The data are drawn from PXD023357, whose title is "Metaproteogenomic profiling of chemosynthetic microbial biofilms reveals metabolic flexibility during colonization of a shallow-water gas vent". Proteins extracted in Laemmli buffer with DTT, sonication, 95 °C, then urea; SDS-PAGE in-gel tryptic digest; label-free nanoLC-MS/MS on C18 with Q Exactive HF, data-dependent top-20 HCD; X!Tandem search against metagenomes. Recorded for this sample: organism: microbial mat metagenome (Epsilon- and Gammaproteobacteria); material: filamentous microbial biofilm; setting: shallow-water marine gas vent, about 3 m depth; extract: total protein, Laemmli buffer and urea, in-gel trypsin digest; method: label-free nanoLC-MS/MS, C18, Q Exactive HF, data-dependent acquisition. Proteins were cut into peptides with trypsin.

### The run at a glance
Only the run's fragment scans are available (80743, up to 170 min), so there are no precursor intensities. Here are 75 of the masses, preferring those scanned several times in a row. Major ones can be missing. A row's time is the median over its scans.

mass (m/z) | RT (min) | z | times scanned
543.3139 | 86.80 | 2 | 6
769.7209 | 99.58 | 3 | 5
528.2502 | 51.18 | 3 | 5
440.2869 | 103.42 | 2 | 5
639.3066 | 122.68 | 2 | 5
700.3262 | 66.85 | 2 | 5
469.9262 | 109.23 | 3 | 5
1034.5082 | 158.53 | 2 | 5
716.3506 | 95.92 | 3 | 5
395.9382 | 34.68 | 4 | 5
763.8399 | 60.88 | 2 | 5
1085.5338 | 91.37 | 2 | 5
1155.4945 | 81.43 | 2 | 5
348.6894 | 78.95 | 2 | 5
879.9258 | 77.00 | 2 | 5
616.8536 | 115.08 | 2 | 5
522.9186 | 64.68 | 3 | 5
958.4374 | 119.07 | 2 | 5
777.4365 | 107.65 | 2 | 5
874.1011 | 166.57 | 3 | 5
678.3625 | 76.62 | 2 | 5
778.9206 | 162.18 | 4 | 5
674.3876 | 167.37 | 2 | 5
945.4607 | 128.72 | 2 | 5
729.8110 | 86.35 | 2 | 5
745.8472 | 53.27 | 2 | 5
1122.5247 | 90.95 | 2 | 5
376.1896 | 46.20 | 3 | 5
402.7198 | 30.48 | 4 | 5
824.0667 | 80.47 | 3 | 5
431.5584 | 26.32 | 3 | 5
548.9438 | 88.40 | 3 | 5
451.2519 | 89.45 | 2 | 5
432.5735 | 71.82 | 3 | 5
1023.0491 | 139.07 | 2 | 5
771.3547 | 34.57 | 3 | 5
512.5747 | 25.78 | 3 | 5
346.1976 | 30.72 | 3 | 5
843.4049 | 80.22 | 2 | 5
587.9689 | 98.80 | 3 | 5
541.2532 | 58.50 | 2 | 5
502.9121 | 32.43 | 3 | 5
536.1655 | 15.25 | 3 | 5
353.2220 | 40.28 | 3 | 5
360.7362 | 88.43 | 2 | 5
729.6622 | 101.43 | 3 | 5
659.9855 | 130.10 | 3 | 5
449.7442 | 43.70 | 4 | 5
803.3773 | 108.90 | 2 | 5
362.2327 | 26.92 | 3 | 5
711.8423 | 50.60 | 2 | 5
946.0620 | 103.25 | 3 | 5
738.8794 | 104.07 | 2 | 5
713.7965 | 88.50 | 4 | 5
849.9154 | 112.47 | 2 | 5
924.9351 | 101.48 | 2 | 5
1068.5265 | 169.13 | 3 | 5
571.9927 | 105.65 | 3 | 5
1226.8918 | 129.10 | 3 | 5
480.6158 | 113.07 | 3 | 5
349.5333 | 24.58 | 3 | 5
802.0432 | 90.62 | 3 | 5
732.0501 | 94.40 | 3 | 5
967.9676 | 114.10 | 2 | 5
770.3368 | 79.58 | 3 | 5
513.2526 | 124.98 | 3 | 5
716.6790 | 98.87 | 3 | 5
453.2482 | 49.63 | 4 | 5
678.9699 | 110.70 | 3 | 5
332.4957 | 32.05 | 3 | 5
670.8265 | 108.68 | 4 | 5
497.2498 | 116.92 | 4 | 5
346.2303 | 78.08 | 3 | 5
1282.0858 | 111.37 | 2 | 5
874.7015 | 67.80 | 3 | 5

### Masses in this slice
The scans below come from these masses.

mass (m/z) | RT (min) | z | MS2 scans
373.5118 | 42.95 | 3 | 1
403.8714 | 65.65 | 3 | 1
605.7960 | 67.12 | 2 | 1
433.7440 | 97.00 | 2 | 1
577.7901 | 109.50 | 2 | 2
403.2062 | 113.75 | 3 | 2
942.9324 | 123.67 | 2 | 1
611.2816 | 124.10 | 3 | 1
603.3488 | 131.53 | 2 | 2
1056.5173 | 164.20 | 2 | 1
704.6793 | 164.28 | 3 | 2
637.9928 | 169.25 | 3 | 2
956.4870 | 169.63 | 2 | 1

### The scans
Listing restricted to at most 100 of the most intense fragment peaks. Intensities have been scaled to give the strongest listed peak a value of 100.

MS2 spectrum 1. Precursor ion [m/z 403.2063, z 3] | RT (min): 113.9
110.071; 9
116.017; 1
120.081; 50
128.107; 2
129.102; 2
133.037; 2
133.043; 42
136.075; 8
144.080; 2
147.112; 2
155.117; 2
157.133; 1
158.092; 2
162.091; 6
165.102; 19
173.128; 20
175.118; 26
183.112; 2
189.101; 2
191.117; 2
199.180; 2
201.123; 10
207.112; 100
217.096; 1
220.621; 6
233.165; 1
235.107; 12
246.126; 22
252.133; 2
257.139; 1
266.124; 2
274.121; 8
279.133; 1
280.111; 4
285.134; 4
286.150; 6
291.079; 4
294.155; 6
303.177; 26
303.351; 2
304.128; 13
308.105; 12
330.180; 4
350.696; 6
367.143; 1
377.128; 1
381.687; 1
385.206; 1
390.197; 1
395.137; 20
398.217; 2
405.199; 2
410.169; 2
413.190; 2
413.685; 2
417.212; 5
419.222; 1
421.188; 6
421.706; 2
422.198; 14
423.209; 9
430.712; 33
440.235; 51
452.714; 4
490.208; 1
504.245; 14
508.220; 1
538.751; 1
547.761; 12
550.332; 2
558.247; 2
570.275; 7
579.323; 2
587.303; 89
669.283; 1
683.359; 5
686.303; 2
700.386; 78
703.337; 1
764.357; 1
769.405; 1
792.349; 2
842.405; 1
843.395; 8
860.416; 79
Ions assigned: 110.07 imm. H, 120.08 imm. F, 133.04 imm. C(cam), 158.09 y1-NH3, 173.13 a2, 175.12 y1, 183.11 b2-H2O, 201.12 b2, 207.11 int(SF-CO), 217.10 int(SF-H2O), 220.62 y3²⁺, 235.11 int(SF), 246.13 int(C[+57.0215]L-CO), 257.14 int(FH-CO), 266.12 int(HQ), 274.12 int(C[+57.0215]L), 280.11 int(FC[+57.0215]-CO), 285.13 int(FH), 286.15 y2-NH3, 294.16 y4²⁺, 303.18 y2, 308.11 int(FC[+57.0215]), 330.18 b3-H2O, 350.70 y5²⁺, 377.13 int(SFC[+57.0215]-H2O), 395.14 int(SFC[+57.0215]), 398.22 int(LFH), 413.19 int(FHQ), 421.19 int(FC[+57.0215]L), 422.20 y6-NH3²⁺, 423.21 y3-NH3, 430.71 y6²⁺, 440.24 y3, 490.21 b4-H2O, 504.25 y7²⁺, 508.22 b4, 538.75 y8-H2O²⁺, 547.76 y8²⁺, 558.25 int(C[+57.0215]LFH), 570.28 y4-NH3, 587.30 y4, 683.36 y5-NH3, 700.39 y5, 843.40 y6-NH3, 860.42 y6
Assignment: ISFC[+57.0215]LFHQR (99%)

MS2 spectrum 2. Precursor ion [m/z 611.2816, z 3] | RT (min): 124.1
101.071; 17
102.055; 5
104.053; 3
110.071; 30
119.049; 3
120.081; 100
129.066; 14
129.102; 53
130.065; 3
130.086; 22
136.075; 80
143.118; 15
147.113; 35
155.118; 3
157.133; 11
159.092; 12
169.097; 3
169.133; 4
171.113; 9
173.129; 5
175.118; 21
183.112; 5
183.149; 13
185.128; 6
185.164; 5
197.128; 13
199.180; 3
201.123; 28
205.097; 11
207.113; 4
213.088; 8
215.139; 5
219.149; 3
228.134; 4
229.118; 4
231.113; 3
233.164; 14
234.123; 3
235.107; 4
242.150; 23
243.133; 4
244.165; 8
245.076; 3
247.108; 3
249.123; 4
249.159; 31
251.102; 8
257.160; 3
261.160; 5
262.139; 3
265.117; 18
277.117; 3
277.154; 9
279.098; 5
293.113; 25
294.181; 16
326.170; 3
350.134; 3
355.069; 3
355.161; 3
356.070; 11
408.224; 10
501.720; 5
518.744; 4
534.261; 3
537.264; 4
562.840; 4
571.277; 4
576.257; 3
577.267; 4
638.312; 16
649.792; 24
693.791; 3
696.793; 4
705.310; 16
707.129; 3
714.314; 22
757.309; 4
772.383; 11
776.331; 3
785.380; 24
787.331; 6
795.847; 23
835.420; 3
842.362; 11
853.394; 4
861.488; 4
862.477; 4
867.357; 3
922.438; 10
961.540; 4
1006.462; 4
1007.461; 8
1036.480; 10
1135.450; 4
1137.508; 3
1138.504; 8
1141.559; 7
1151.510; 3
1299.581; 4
Ions assigned: 101.07 a2, 102.06 imm. E, 110.07 imm. H, 120.08 imm. F, 129.07 b2, 129.10 y1-H2O, 130.09 y1-NH3, 136.08 imm. Y, 147.11 y1, 157.13 int(AL-CO), 185.13 int(AL), 231.11 int(FT-H2O), 242.15 b3, 249.12 int(FT), 265.12 int(YE-CO), 277.12 int(EF), 277.15 y2-NH3, 293.11 int(YE), 294.18 y2, 408.22 y3, 518.74 y8²⁺, 534.26 b5, 537.26 y4, 576.26 y9²⁺, 638.31 y5, 649.79 y10²⁺, 705.31 y11-H2O²⁺, 714.31 y11²⁺, 785.38 y6, 787.33 y12-NH3²⁺, 795.85 y12²⁺, 922.44 y7, 1036.48 y8, 1151.51 y9
Assignment: GALYEFDNHFTENFK (99%)

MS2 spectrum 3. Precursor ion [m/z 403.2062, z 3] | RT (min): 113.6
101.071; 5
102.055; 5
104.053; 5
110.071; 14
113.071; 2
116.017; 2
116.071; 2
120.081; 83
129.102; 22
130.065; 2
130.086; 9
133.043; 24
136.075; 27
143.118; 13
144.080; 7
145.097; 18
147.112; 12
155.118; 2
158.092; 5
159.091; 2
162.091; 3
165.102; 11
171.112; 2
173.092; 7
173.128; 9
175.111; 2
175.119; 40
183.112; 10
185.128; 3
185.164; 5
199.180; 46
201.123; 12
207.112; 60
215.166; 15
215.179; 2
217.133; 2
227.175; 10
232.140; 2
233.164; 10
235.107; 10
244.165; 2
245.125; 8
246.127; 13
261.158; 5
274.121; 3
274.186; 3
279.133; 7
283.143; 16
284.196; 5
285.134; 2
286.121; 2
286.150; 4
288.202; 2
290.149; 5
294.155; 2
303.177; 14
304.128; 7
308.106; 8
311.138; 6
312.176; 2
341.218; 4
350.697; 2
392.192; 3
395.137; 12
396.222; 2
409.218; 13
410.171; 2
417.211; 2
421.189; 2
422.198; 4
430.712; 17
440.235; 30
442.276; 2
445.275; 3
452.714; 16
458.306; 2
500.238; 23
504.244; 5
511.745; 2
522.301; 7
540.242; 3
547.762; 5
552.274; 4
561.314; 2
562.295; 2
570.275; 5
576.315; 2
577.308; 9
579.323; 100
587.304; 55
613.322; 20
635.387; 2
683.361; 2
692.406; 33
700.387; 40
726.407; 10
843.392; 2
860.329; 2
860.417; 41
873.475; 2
Same precursor as scan 1 and at about the same time. The peaks in common include scan 1's y4, y4²⁺, y5, y5²⁺, y6, y6²⁺, y7²⁺ and y8²⁺.
Ions assigned: 101.07 imm. Q, 110.07 imm. H, 120.08 imm. F, 133.04 imm. C(cam), 158.09 y1-NH3, 173.13 a2, 175.12 y1, 183.11 b2-H2O, 201.12 b2, 286.15 y2-NH3, 294.16 y4²⁺, 303.18 y2, 350.70 y5²⁺, 395.14 int(SFC[+57.0215]), 421.19 int(FC[+57.0215]L), 422.20 y6-NH3²⁺, 430.71 y6²⁺, 440.24 y3, 504.24 y7²⁺, 547.76 y8²⁺, 570.28 y4-NH3, 587.30 y4, 683.36 y5-NH3, 700.39 y5, 843.39 y6-NH3, 860.42 y6
Assignment: ISFC[+57.0215]LFHQR (99%)

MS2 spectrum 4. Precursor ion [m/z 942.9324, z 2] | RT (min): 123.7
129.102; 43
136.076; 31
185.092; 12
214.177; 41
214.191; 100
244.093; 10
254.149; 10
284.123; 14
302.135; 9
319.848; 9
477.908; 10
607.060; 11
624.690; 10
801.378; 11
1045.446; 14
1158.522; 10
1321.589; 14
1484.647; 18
Ions assigned: 129.10 y1-H2O, 136.08 imm. Y, 284.12 b3-H2O, 302.14 b3, 801.38 y7, 1045.45 y9, 1158.52 y10, 1321.59 y11, 1484.65 y12
Assignment: ASE[+14.0157]VYYLEDGE[+14.0157]YGYAK (30%); other (70%)

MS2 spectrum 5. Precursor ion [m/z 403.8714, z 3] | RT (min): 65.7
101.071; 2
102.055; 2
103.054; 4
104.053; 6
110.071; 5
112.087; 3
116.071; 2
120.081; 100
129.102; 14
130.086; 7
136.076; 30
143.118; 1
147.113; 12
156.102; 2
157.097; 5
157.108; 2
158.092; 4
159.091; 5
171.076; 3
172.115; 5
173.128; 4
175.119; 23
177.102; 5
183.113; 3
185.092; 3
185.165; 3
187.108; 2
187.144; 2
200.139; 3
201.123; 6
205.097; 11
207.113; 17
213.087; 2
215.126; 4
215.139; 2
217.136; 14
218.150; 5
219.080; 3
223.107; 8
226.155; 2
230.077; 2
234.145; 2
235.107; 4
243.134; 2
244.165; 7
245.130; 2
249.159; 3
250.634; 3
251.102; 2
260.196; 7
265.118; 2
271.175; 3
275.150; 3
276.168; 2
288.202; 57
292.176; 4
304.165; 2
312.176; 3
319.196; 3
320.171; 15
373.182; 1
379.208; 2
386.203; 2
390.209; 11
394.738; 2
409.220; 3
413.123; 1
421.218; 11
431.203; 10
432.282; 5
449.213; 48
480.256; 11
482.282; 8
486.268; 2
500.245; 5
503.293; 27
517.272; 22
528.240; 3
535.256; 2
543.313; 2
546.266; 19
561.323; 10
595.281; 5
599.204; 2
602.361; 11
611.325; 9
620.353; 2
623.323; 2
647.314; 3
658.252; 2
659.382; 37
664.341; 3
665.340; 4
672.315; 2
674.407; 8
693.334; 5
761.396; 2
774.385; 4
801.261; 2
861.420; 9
Ions assigned: 102.06 imm. E, 112.09 imm. R-NH3, 120.08 imm. F, 136.08 imm. Y, 157.11 y1-H2O, 158.09 y1-NH3, 175.12 y1, 230.08 int(ND), 245.13 int(PF), 271.18 y2-NH3, 288.20 y2, 292.18 a2, 320.17 b2, 386.20 y3-NH3, 421.22 a3, 431.20 b3-H2O, 449.21 b3, 500.25 y4-NH3, 517.27 y4, 546.27 b4, 647.31 y5-NH3, 664.34 y5, 665.34 a5, 693.33 b5, 761.40 y6
Assignment: RYEPFNDIR (99%)

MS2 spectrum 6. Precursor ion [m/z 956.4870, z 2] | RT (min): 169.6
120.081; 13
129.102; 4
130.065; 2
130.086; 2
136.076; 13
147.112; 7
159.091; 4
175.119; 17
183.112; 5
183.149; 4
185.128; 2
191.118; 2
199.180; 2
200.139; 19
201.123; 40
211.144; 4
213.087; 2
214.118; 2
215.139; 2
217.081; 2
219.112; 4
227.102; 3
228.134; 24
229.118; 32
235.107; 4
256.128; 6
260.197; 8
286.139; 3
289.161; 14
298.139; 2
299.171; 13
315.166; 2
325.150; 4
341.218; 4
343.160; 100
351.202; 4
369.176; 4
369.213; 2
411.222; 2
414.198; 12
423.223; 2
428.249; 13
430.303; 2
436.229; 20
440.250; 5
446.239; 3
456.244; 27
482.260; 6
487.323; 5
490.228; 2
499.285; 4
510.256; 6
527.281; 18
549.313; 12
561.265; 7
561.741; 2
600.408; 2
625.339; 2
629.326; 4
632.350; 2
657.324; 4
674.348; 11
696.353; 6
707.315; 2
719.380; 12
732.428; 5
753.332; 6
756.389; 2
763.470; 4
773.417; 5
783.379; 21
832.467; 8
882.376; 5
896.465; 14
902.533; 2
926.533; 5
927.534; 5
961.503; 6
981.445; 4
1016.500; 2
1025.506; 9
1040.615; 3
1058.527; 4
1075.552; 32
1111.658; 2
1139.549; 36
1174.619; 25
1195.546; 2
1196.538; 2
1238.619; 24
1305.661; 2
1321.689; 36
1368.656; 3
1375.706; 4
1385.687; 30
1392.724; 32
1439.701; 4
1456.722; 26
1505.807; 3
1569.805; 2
Ions assigned: 120.08 imm. F, 175.12 y1, 185.13 int(IA), 191.12 int(AF-CO), 200.14 int(IN-CO), 201.12 a2, 214.12 int(VN), 219.11 int(AF), 228.13 int(IN), 229.12 b2, 289.16 y2, 299.17 int(NIA), 315.17 a3, 325.15 b3-H2O, 341.22 int(INI), 343.16 b3, 428.25 a4, 436.23 y3, 446.24 int(NIAF), 456.24 b4, 490.23 int(FVNE), 499.29 a5, 510.26 b5-NH3, 527.28 b5, 549.31 y4, 632.35 y5-CH4SO, 657.32 b6-NH3, 674.35 b6, 696.35 y5, 719.38 y6-CH4SO, 756.39 b7-NH3, 773.42 b7, 783.38 y6, 832.47 y7-CH4SO, 896.47 y7, 961.50 y8-CH4SO, 1016.50 b9, 1025.51 y8, 1075.55 y9-CH4SO, 1139.55 y9, 1174.62 y10-CH4SO, 1238.62 y10, 1321.69 y11-CH4SO, 1368.66 y11-NH3, 1385.69 y11, 1392.72 y12-CH4SO, 1439.70 y12-NH3, 1456.72 y12, 1505.81 y13-CH4SO, 1569.81 y13
Assignment: DINIAFVNELSM[+15.9949]IFNR (99%)

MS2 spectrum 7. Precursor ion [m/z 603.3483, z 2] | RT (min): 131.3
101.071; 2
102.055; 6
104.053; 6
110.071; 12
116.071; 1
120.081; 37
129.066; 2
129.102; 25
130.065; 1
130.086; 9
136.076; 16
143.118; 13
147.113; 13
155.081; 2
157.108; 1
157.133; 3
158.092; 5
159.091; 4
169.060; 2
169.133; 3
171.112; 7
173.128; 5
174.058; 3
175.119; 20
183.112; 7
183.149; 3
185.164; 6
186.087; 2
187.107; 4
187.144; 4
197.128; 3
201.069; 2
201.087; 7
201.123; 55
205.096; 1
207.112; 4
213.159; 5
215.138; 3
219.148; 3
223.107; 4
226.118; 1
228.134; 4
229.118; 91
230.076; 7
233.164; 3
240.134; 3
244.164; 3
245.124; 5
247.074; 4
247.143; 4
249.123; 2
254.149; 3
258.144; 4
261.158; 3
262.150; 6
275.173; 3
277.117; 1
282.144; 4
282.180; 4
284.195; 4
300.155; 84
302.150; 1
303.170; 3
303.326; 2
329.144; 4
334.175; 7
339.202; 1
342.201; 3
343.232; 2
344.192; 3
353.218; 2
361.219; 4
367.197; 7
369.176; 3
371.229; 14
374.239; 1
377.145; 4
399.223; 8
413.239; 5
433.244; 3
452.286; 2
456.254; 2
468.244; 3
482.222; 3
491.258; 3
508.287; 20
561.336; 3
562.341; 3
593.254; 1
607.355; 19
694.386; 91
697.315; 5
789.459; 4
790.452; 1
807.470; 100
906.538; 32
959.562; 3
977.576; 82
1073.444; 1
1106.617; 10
Ions assigned: 102.06 imm. E, 120.08 imm. F, 143.12 int(AV-CO), 157.11 y1-H2O, 158.09 y1-NH3, 171.11 int(AV), 175.12 y1, 185.16 int(VI-CO), 187.11 int(SV), 201.09 int(EA), 201.12 a2, 213.16 int(VI), 219.15 int(VF-CO), 229.12 b2, 245.12 y2-NH3, 247.14 int(VF), 262.15 y2, 282.14 b3-H2O, 284.20 int(AVI), 300.16 b3, 334.18 int(SVF), 344.19 y3-NH3, 361.22 y3, 371.23 a4, 399.22 b4, 413.24 int(EAVI), 433.24 int(SVFV), 491.26 y4-NH3, 508.29 y4, 607.36 y5, 694.39 y6, 789.46 y7-H2O, 807.47 y7, 906.54 y8, 959.56 y9-H2O, 977.58 y9, 1106.62 y10
Assignment: VEAVISVFVSR (99%)

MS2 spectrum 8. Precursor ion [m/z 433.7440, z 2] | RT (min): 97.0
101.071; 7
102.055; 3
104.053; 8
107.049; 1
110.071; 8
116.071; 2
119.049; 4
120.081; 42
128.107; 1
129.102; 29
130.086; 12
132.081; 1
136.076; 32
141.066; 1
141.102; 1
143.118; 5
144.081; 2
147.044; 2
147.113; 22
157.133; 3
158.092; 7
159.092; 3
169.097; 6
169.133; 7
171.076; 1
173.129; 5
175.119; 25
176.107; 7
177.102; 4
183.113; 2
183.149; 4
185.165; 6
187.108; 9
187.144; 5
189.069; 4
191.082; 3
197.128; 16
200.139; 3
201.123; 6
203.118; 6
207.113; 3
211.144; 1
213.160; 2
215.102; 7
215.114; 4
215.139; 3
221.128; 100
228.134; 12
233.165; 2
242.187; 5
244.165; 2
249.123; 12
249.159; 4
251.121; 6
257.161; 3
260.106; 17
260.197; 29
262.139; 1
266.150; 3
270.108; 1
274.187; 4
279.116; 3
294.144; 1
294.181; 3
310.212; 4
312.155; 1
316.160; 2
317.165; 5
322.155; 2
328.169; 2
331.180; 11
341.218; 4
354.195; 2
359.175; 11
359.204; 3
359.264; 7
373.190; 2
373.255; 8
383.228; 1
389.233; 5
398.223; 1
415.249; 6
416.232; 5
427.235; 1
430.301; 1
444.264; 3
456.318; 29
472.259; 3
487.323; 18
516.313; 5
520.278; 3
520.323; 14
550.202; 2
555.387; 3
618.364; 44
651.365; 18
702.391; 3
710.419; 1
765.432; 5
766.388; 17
Ions assigned: 104.05 imm. M, 120.08 imm. F, 129.10 y1-H2O, 130.09 y1-NH3, 147.11 y1, 221.13 a2, 228.13 int(GAV), 242.19 y2-H2O, 244.17 y5²⁺, 249.12 b2, 260.11 int(MGA), 260.20 y2, 341.22 int(GAVL), 359.18 int(MGAV), 359.26 y3, 430.30 y4, 487.32 y5, 618.36 y6, 765.43 y7
Assignment: TFMGAVLK (98%)

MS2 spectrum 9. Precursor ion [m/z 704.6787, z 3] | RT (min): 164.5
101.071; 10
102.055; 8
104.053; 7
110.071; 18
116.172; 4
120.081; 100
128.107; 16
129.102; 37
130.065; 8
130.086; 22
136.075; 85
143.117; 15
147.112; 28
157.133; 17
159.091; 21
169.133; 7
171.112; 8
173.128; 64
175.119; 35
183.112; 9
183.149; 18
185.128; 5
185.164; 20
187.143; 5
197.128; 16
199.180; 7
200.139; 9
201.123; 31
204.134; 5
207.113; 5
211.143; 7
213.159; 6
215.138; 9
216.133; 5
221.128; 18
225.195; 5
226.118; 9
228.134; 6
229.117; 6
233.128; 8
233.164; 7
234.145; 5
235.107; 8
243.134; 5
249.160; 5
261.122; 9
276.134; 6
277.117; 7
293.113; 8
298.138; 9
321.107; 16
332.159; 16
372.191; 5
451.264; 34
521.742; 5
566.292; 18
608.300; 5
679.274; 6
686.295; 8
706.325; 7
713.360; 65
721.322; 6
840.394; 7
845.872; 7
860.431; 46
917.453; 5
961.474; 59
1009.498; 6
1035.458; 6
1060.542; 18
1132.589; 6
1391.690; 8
Ions assigned: none made
Assignment: unidentified

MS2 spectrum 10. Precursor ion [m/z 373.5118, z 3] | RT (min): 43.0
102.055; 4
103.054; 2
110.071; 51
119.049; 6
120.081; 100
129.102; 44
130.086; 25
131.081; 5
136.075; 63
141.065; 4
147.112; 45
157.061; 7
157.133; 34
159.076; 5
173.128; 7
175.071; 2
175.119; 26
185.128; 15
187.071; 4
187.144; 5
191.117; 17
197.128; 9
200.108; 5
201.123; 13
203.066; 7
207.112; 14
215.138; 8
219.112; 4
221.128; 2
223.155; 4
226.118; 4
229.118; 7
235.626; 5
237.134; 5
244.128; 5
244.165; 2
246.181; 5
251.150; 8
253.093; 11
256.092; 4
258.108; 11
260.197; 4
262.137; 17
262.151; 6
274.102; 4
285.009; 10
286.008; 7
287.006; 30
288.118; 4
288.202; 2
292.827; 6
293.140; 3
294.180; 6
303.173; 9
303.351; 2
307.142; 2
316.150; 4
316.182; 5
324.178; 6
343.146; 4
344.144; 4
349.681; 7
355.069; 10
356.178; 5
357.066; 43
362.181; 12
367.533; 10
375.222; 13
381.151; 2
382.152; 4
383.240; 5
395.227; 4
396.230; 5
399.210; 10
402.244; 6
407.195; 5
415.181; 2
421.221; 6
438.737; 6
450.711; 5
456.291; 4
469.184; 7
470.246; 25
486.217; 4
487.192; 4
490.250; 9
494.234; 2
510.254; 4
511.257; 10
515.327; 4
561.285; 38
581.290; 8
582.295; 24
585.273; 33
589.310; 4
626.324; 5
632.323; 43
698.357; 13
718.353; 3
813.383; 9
Ions assigned: 110.07 imm. H, 120.08 imm. F, 175.12 y1, 191.12 a2, 200.11 y3²⁺, 219.11 b2, 235.63 y4²⁺, 256.09 int(ASD-H2O), 262.15 y2, 274.10 int(ASD), 293.14 y5²⁺, 316.15 int(SDL), 344.14 int(DLD), 349.68 y6²⁺, 399.21 y3, 407.20 y7²⁺, 415.18 int(DLDA), 450.71 y8²⁺, 470.25 y4, 585.27 y5, 698.36 y6, 813.38 y7
Assignment: FASDLDAHSR (99%)

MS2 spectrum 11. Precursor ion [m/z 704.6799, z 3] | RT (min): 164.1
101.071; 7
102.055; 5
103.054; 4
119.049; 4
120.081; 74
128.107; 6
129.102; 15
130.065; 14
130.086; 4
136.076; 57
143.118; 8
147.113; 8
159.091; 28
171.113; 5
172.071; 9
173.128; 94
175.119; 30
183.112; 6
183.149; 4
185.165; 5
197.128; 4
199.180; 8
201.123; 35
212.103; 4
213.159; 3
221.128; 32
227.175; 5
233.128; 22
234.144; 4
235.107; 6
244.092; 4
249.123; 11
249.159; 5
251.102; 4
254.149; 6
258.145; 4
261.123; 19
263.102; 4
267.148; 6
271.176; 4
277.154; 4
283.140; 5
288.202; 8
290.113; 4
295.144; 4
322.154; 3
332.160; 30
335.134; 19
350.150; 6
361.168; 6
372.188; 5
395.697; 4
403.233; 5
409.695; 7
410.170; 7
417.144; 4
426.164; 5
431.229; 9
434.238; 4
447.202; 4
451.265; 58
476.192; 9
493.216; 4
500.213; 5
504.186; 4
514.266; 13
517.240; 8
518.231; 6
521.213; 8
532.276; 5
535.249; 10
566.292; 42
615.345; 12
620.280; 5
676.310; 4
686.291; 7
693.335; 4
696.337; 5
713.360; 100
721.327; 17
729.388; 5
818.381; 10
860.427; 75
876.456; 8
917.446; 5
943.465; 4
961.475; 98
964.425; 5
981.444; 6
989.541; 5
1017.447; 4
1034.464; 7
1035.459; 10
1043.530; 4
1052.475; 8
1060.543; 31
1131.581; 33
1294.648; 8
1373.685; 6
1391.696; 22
Ions assigned: 120.08 imm. F, 136.08 imm. Y, 143.12 int(AV-CO), 159.09 imm. W, 171.11 int(AV), 172.07 int(GN), 173.13 a2, 183.11 b2-H2O, 201.12 b2, 221.13 int(TF-CO), 233.13 int(PY-CO), 235.11 int(YA), 249.12 int(TF), 258.15 b3, 261.12 int(PY), 263.10 int(FD), 267.15 int(FF-CO), 271.18 y2-NH3, 288.20 y2, 295.14 int(FF), 322.15 int(YW-CO), 332.16 int(PYA), 335.13 int(GNY), 350.15 int(YW), 372.19 b4, 410.17 int(FFD), 426.16 int(FDY), 431.23 int(PYAV), 434.24 y3-NH3, 447.20 int(YWP), 451.27 y3, 517.24 b5-H2O, 521.21 int(GNYW), 532.28 int(PYAVT), 535.25 b5, 566.29 y4, 693.34 a6, 696.34 y5-NH3, 713.36 y5, 721.33 b6, 818.38 b7, 860.43 y6, 943.47 y7-H2O, 961.48 y7, 964.43 b8-NH3, 981.44 b8, 1034.46 b9-H2O, 1035.46 b9-NH3, 1052.48 b9, 1060.54 y8, 1131.58 y9, 1294.65 y10, 1373.69 y11-H2O, 1391.70 y11
Assignment: TVGNYWPYAVTFFDYVR[+14.0157] (35%); other (65%)

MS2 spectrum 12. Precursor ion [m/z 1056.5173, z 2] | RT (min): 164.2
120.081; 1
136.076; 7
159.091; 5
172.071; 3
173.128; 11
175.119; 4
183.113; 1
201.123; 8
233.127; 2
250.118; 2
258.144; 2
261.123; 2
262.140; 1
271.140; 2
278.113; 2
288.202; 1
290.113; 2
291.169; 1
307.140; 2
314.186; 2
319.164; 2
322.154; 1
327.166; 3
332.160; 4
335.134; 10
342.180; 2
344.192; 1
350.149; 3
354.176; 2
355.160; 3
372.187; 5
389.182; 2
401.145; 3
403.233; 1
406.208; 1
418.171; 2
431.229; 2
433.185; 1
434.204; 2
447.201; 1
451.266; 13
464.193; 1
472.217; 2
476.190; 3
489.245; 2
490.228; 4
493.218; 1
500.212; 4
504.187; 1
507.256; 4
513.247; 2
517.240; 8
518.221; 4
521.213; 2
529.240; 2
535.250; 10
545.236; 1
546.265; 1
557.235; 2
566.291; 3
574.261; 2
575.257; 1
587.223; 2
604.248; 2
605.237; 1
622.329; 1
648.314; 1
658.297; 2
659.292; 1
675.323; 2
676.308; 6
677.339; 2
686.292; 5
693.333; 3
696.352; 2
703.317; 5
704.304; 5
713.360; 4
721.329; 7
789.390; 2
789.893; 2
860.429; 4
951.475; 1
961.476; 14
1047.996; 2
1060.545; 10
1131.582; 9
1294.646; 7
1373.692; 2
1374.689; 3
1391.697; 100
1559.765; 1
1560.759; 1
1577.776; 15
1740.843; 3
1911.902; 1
Ions assigned: 120.08 imm. F, 136.08 imm. Y, 159.09 imm. W, 172.07 int(GN), 173.13 a2, 183.11 b2-H2O, 201.12 b2, 233.13 int(PY-CO), 250.12 int(NY-CO), 258.14 b3, 261.12 int(PY), 271.14 int(VGN), 278.11 int(NY), 288.20 y2, 322.15 int(YW-CO), 332.16 int(PYA), 335.13 int(GNY), 344.19 a4, 350.15 int(YW), 354.18 b4-H2O, 355.16 b4-NH3, 372.19 b4, 431.23 int(PYAV), 434.20 int(VGNY), 447.20 int(YWP), 451.27 y3, 464.19 int(NYW), 507.26 a5, 517.24 b5-H2O, 518.22 b5-NH3, 521.21 int(GNYW), 535.25 b5, 566.29 y4, 693.33 a6, 696.35 y11²⁺, 703.32 b6-H2O, 704.30 b6-NH3, 713.36 y5, 721.33 b6, 789.39 y12²⁺, 789.89 y12²⁺+i, 860.43 y6, 961.48 y7, 1048.00 parent-NH3²⁺, 1060.55 y8, 1131.58 y9, 1294.65 y10, 1373.69 y11-H2O, 1391.70 y11, 1559.77 y12-H2O, 1560.76 y12-NH3, 1577.78 y12, 1740.84 y13, 1911.90 y15
Assignment: TVGNYWPYAVTFFDYVR[+14.0157] (35%); TVGNYWPYAVTFFD[+14.0157]YVR (10%); other (55%)

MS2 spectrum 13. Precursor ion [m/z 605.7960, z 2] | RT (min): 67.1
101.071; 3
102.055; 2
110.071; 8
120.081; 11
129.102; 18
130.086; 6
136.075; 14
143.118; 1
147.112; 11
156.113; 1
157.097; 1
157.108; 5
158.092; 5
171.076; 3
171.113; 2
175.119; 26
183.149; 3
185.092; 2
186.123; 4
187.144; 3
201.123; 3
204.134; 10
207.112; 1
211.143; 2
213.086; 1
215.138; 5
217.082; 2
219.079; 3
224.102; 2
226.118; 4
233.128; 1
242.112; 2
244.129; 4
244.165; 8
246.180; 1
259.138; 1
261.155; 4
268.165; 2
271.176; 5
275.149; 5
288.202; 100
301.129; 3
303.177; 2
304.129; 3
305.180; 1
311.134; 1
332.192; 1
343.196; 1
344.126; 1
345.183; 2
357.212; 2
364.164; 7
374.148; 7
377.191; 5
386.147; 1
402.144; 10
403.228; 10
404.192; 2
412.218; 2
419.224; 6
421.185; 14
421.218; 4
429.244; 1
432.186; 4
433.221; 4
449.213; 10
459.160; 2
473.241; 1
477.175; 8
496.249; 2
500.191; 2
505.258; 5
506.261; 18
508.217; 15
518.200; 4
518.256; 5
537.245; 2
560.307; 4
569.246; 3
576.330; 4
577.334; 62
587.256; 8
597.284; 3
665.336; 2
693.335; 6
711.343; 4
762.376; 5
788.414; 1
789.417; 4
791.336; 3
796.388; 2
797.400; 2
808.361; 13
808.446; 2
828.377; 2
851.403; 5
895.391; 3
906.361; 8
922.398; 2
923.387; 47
Relative to scan 5, the neutral mass is about 0.99 Da heavier. Shared peaks include that scan's b3, b5, y1 and y2. Shifted by that mass: scan 5's y4 to 518.26, y6 to 762.38.
Ions assigned: 102.06 imm. E, 120.08 imm. F, 136.08 imm. Y, 157.11 y1-H2O, 158.09 y1-NH3, 175.12 y1, 271.18 y2-NH3, 288.20 y2, 403.23 y3, 421.22 a3, 432.19 b3-NH3, 449.21 b3, 518.26 y4, 597.28 parent-NH3²⁺, 665.34 a5, 693.34 b5, 762.38 y6, 791.34 b6-NH3, 808.36 b6, 895.39 a7, 906.36 b7-NH3, 923.39 b7
Assignment: RYEPFN[+0.9840]DIR (99%)

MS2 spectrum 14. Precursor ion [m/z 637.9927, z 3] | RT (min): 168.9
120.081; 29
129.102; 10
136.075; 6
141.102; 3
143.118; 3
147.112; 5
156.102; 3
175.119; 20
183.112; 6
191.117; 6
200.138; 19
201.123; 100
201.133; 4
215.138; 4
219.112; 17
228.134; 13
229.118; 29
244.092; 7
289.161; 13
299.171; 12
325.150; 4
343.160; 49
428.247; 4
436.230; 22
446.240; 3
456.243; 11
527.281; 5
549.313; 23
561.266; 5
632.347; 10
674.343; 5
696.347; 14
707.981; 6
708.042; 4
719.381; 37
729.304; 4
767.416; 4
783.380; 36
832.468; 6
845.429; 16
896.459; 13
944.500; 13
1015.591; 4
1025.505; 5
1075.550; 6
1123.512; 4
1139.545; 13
The same neutral mass as scan 6, at another charge. Recurring here: scan 6's y2, y3, y4, y5, y6, y7, y8 and y9.
Ions assigned: 120.08 imm. F, 175.12 y1, 191.12 int(AF-CO), 200.14 int(IN-CO), 201.12 a2, 219.11 int(AF), 228.13 int(IN), 229.12 b2, 244.09 int(NE), 289.16 y2, 299.17 int(NIA), 325.15 b3-H2O, 343.16 b3, 428.25 a4, 436.23 y3, 446.24 int(NIAF), 456.24 b4, 527.28 b5, 549.31 y4, 632.35 y5-CH4SO, 674.34 b6, 696.35 y5, 719.38 y6-CH4SO, 783.38 y6, 832.47 y7-CH4SO, 896.46 y7, 1025.51 y8, 1075.55 y9-CH4SO, 1139.55 y9
Assignment: DINIAFVNELSM[+15.9949]IFNR (99%)

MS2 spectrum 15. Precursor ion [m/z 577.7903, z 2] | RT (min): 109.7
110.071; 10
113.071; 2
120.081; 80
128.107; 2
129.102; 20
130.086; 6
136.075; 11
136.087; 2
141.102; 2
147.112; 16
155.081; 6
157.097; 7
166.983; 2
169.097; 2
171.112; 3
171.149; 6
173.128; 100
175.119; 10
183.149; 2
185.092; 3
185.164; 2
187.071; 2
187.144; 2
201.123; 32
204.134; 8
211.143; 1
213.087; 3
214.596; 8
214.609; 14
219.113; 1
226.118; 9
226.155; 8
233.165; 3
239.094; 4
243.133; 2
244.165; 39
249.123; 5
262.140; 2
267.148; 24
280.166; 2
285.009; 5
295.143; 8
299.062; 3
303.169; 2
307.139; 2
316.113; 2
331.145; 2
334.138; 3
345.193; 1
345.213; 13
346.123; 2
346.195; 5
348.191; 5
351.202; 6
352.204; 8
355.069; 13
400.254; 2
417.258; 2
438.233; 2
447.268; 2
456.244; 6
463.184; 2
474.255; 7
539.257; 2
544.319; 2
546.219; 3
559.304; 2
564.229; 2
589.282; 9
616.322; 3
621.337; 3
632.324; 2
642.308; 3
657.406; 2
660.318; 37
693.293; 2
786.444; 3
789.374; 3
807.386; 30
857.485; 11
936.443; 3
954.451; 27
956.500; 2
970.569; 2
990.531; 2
Ions assigned: 120.08 imm. F, 129.10 y1-H2O, 130.09 y1-NH3, 147.11 y1, 173.13 a2, 187.07 int(AD), 201.12 b2, 219.11 int(FA), 226.16 y2-H2O, 244.17 y2, 295.14 y5²⁺, 316.11 int(ADE), 334.14 int(FAD), 345.21 y3, 346.12 int(DET), 348.19 b3, 456.24 y4-H2O, 463.18 int(FADE), 474.26 y4, 589.28 y5, 642.31 y6-H2O, 660.32 y6, 789.37 y7-H2O, 807.39 y7, 936.44 y8-H2O, 954.45 y8
Assignment: SLFFADETPK (99%)

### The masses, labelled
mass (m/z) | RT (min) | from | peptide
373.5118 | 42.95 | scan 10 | FASDLDAHSR
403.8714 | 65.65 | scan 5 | RYEPFNDIR
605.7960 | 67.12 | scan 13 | RYEPFN[+0.9840]DIR
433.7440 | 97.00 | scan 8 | TFMGAVLK
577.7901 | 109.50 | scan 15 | SLFFADETPK
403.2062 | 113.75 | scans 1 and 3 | ISFC[+57.0215]LFHQR
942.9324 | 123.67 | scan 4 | ASE[+14.0157]VYYLEDGE[+14.0157]YGYAK (only a guess)
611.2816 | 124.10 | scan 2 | GALYEFDNHFTENFK
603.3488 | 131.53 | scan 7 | VEAVISVFVSR
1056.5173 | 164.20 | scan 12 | TVGNYWPYAVTFFDYVR[+14.0157] (only a guess)
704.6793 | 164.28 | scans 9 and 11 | TVGNYWPYAVTFFDYVR[+14.0157] (only a guess)
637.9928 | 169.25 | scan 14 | DINIAFVNELSM[+15.9949]IFNR
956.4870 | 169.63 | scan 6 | DINIAFVNELSM[+15.9949]IFNR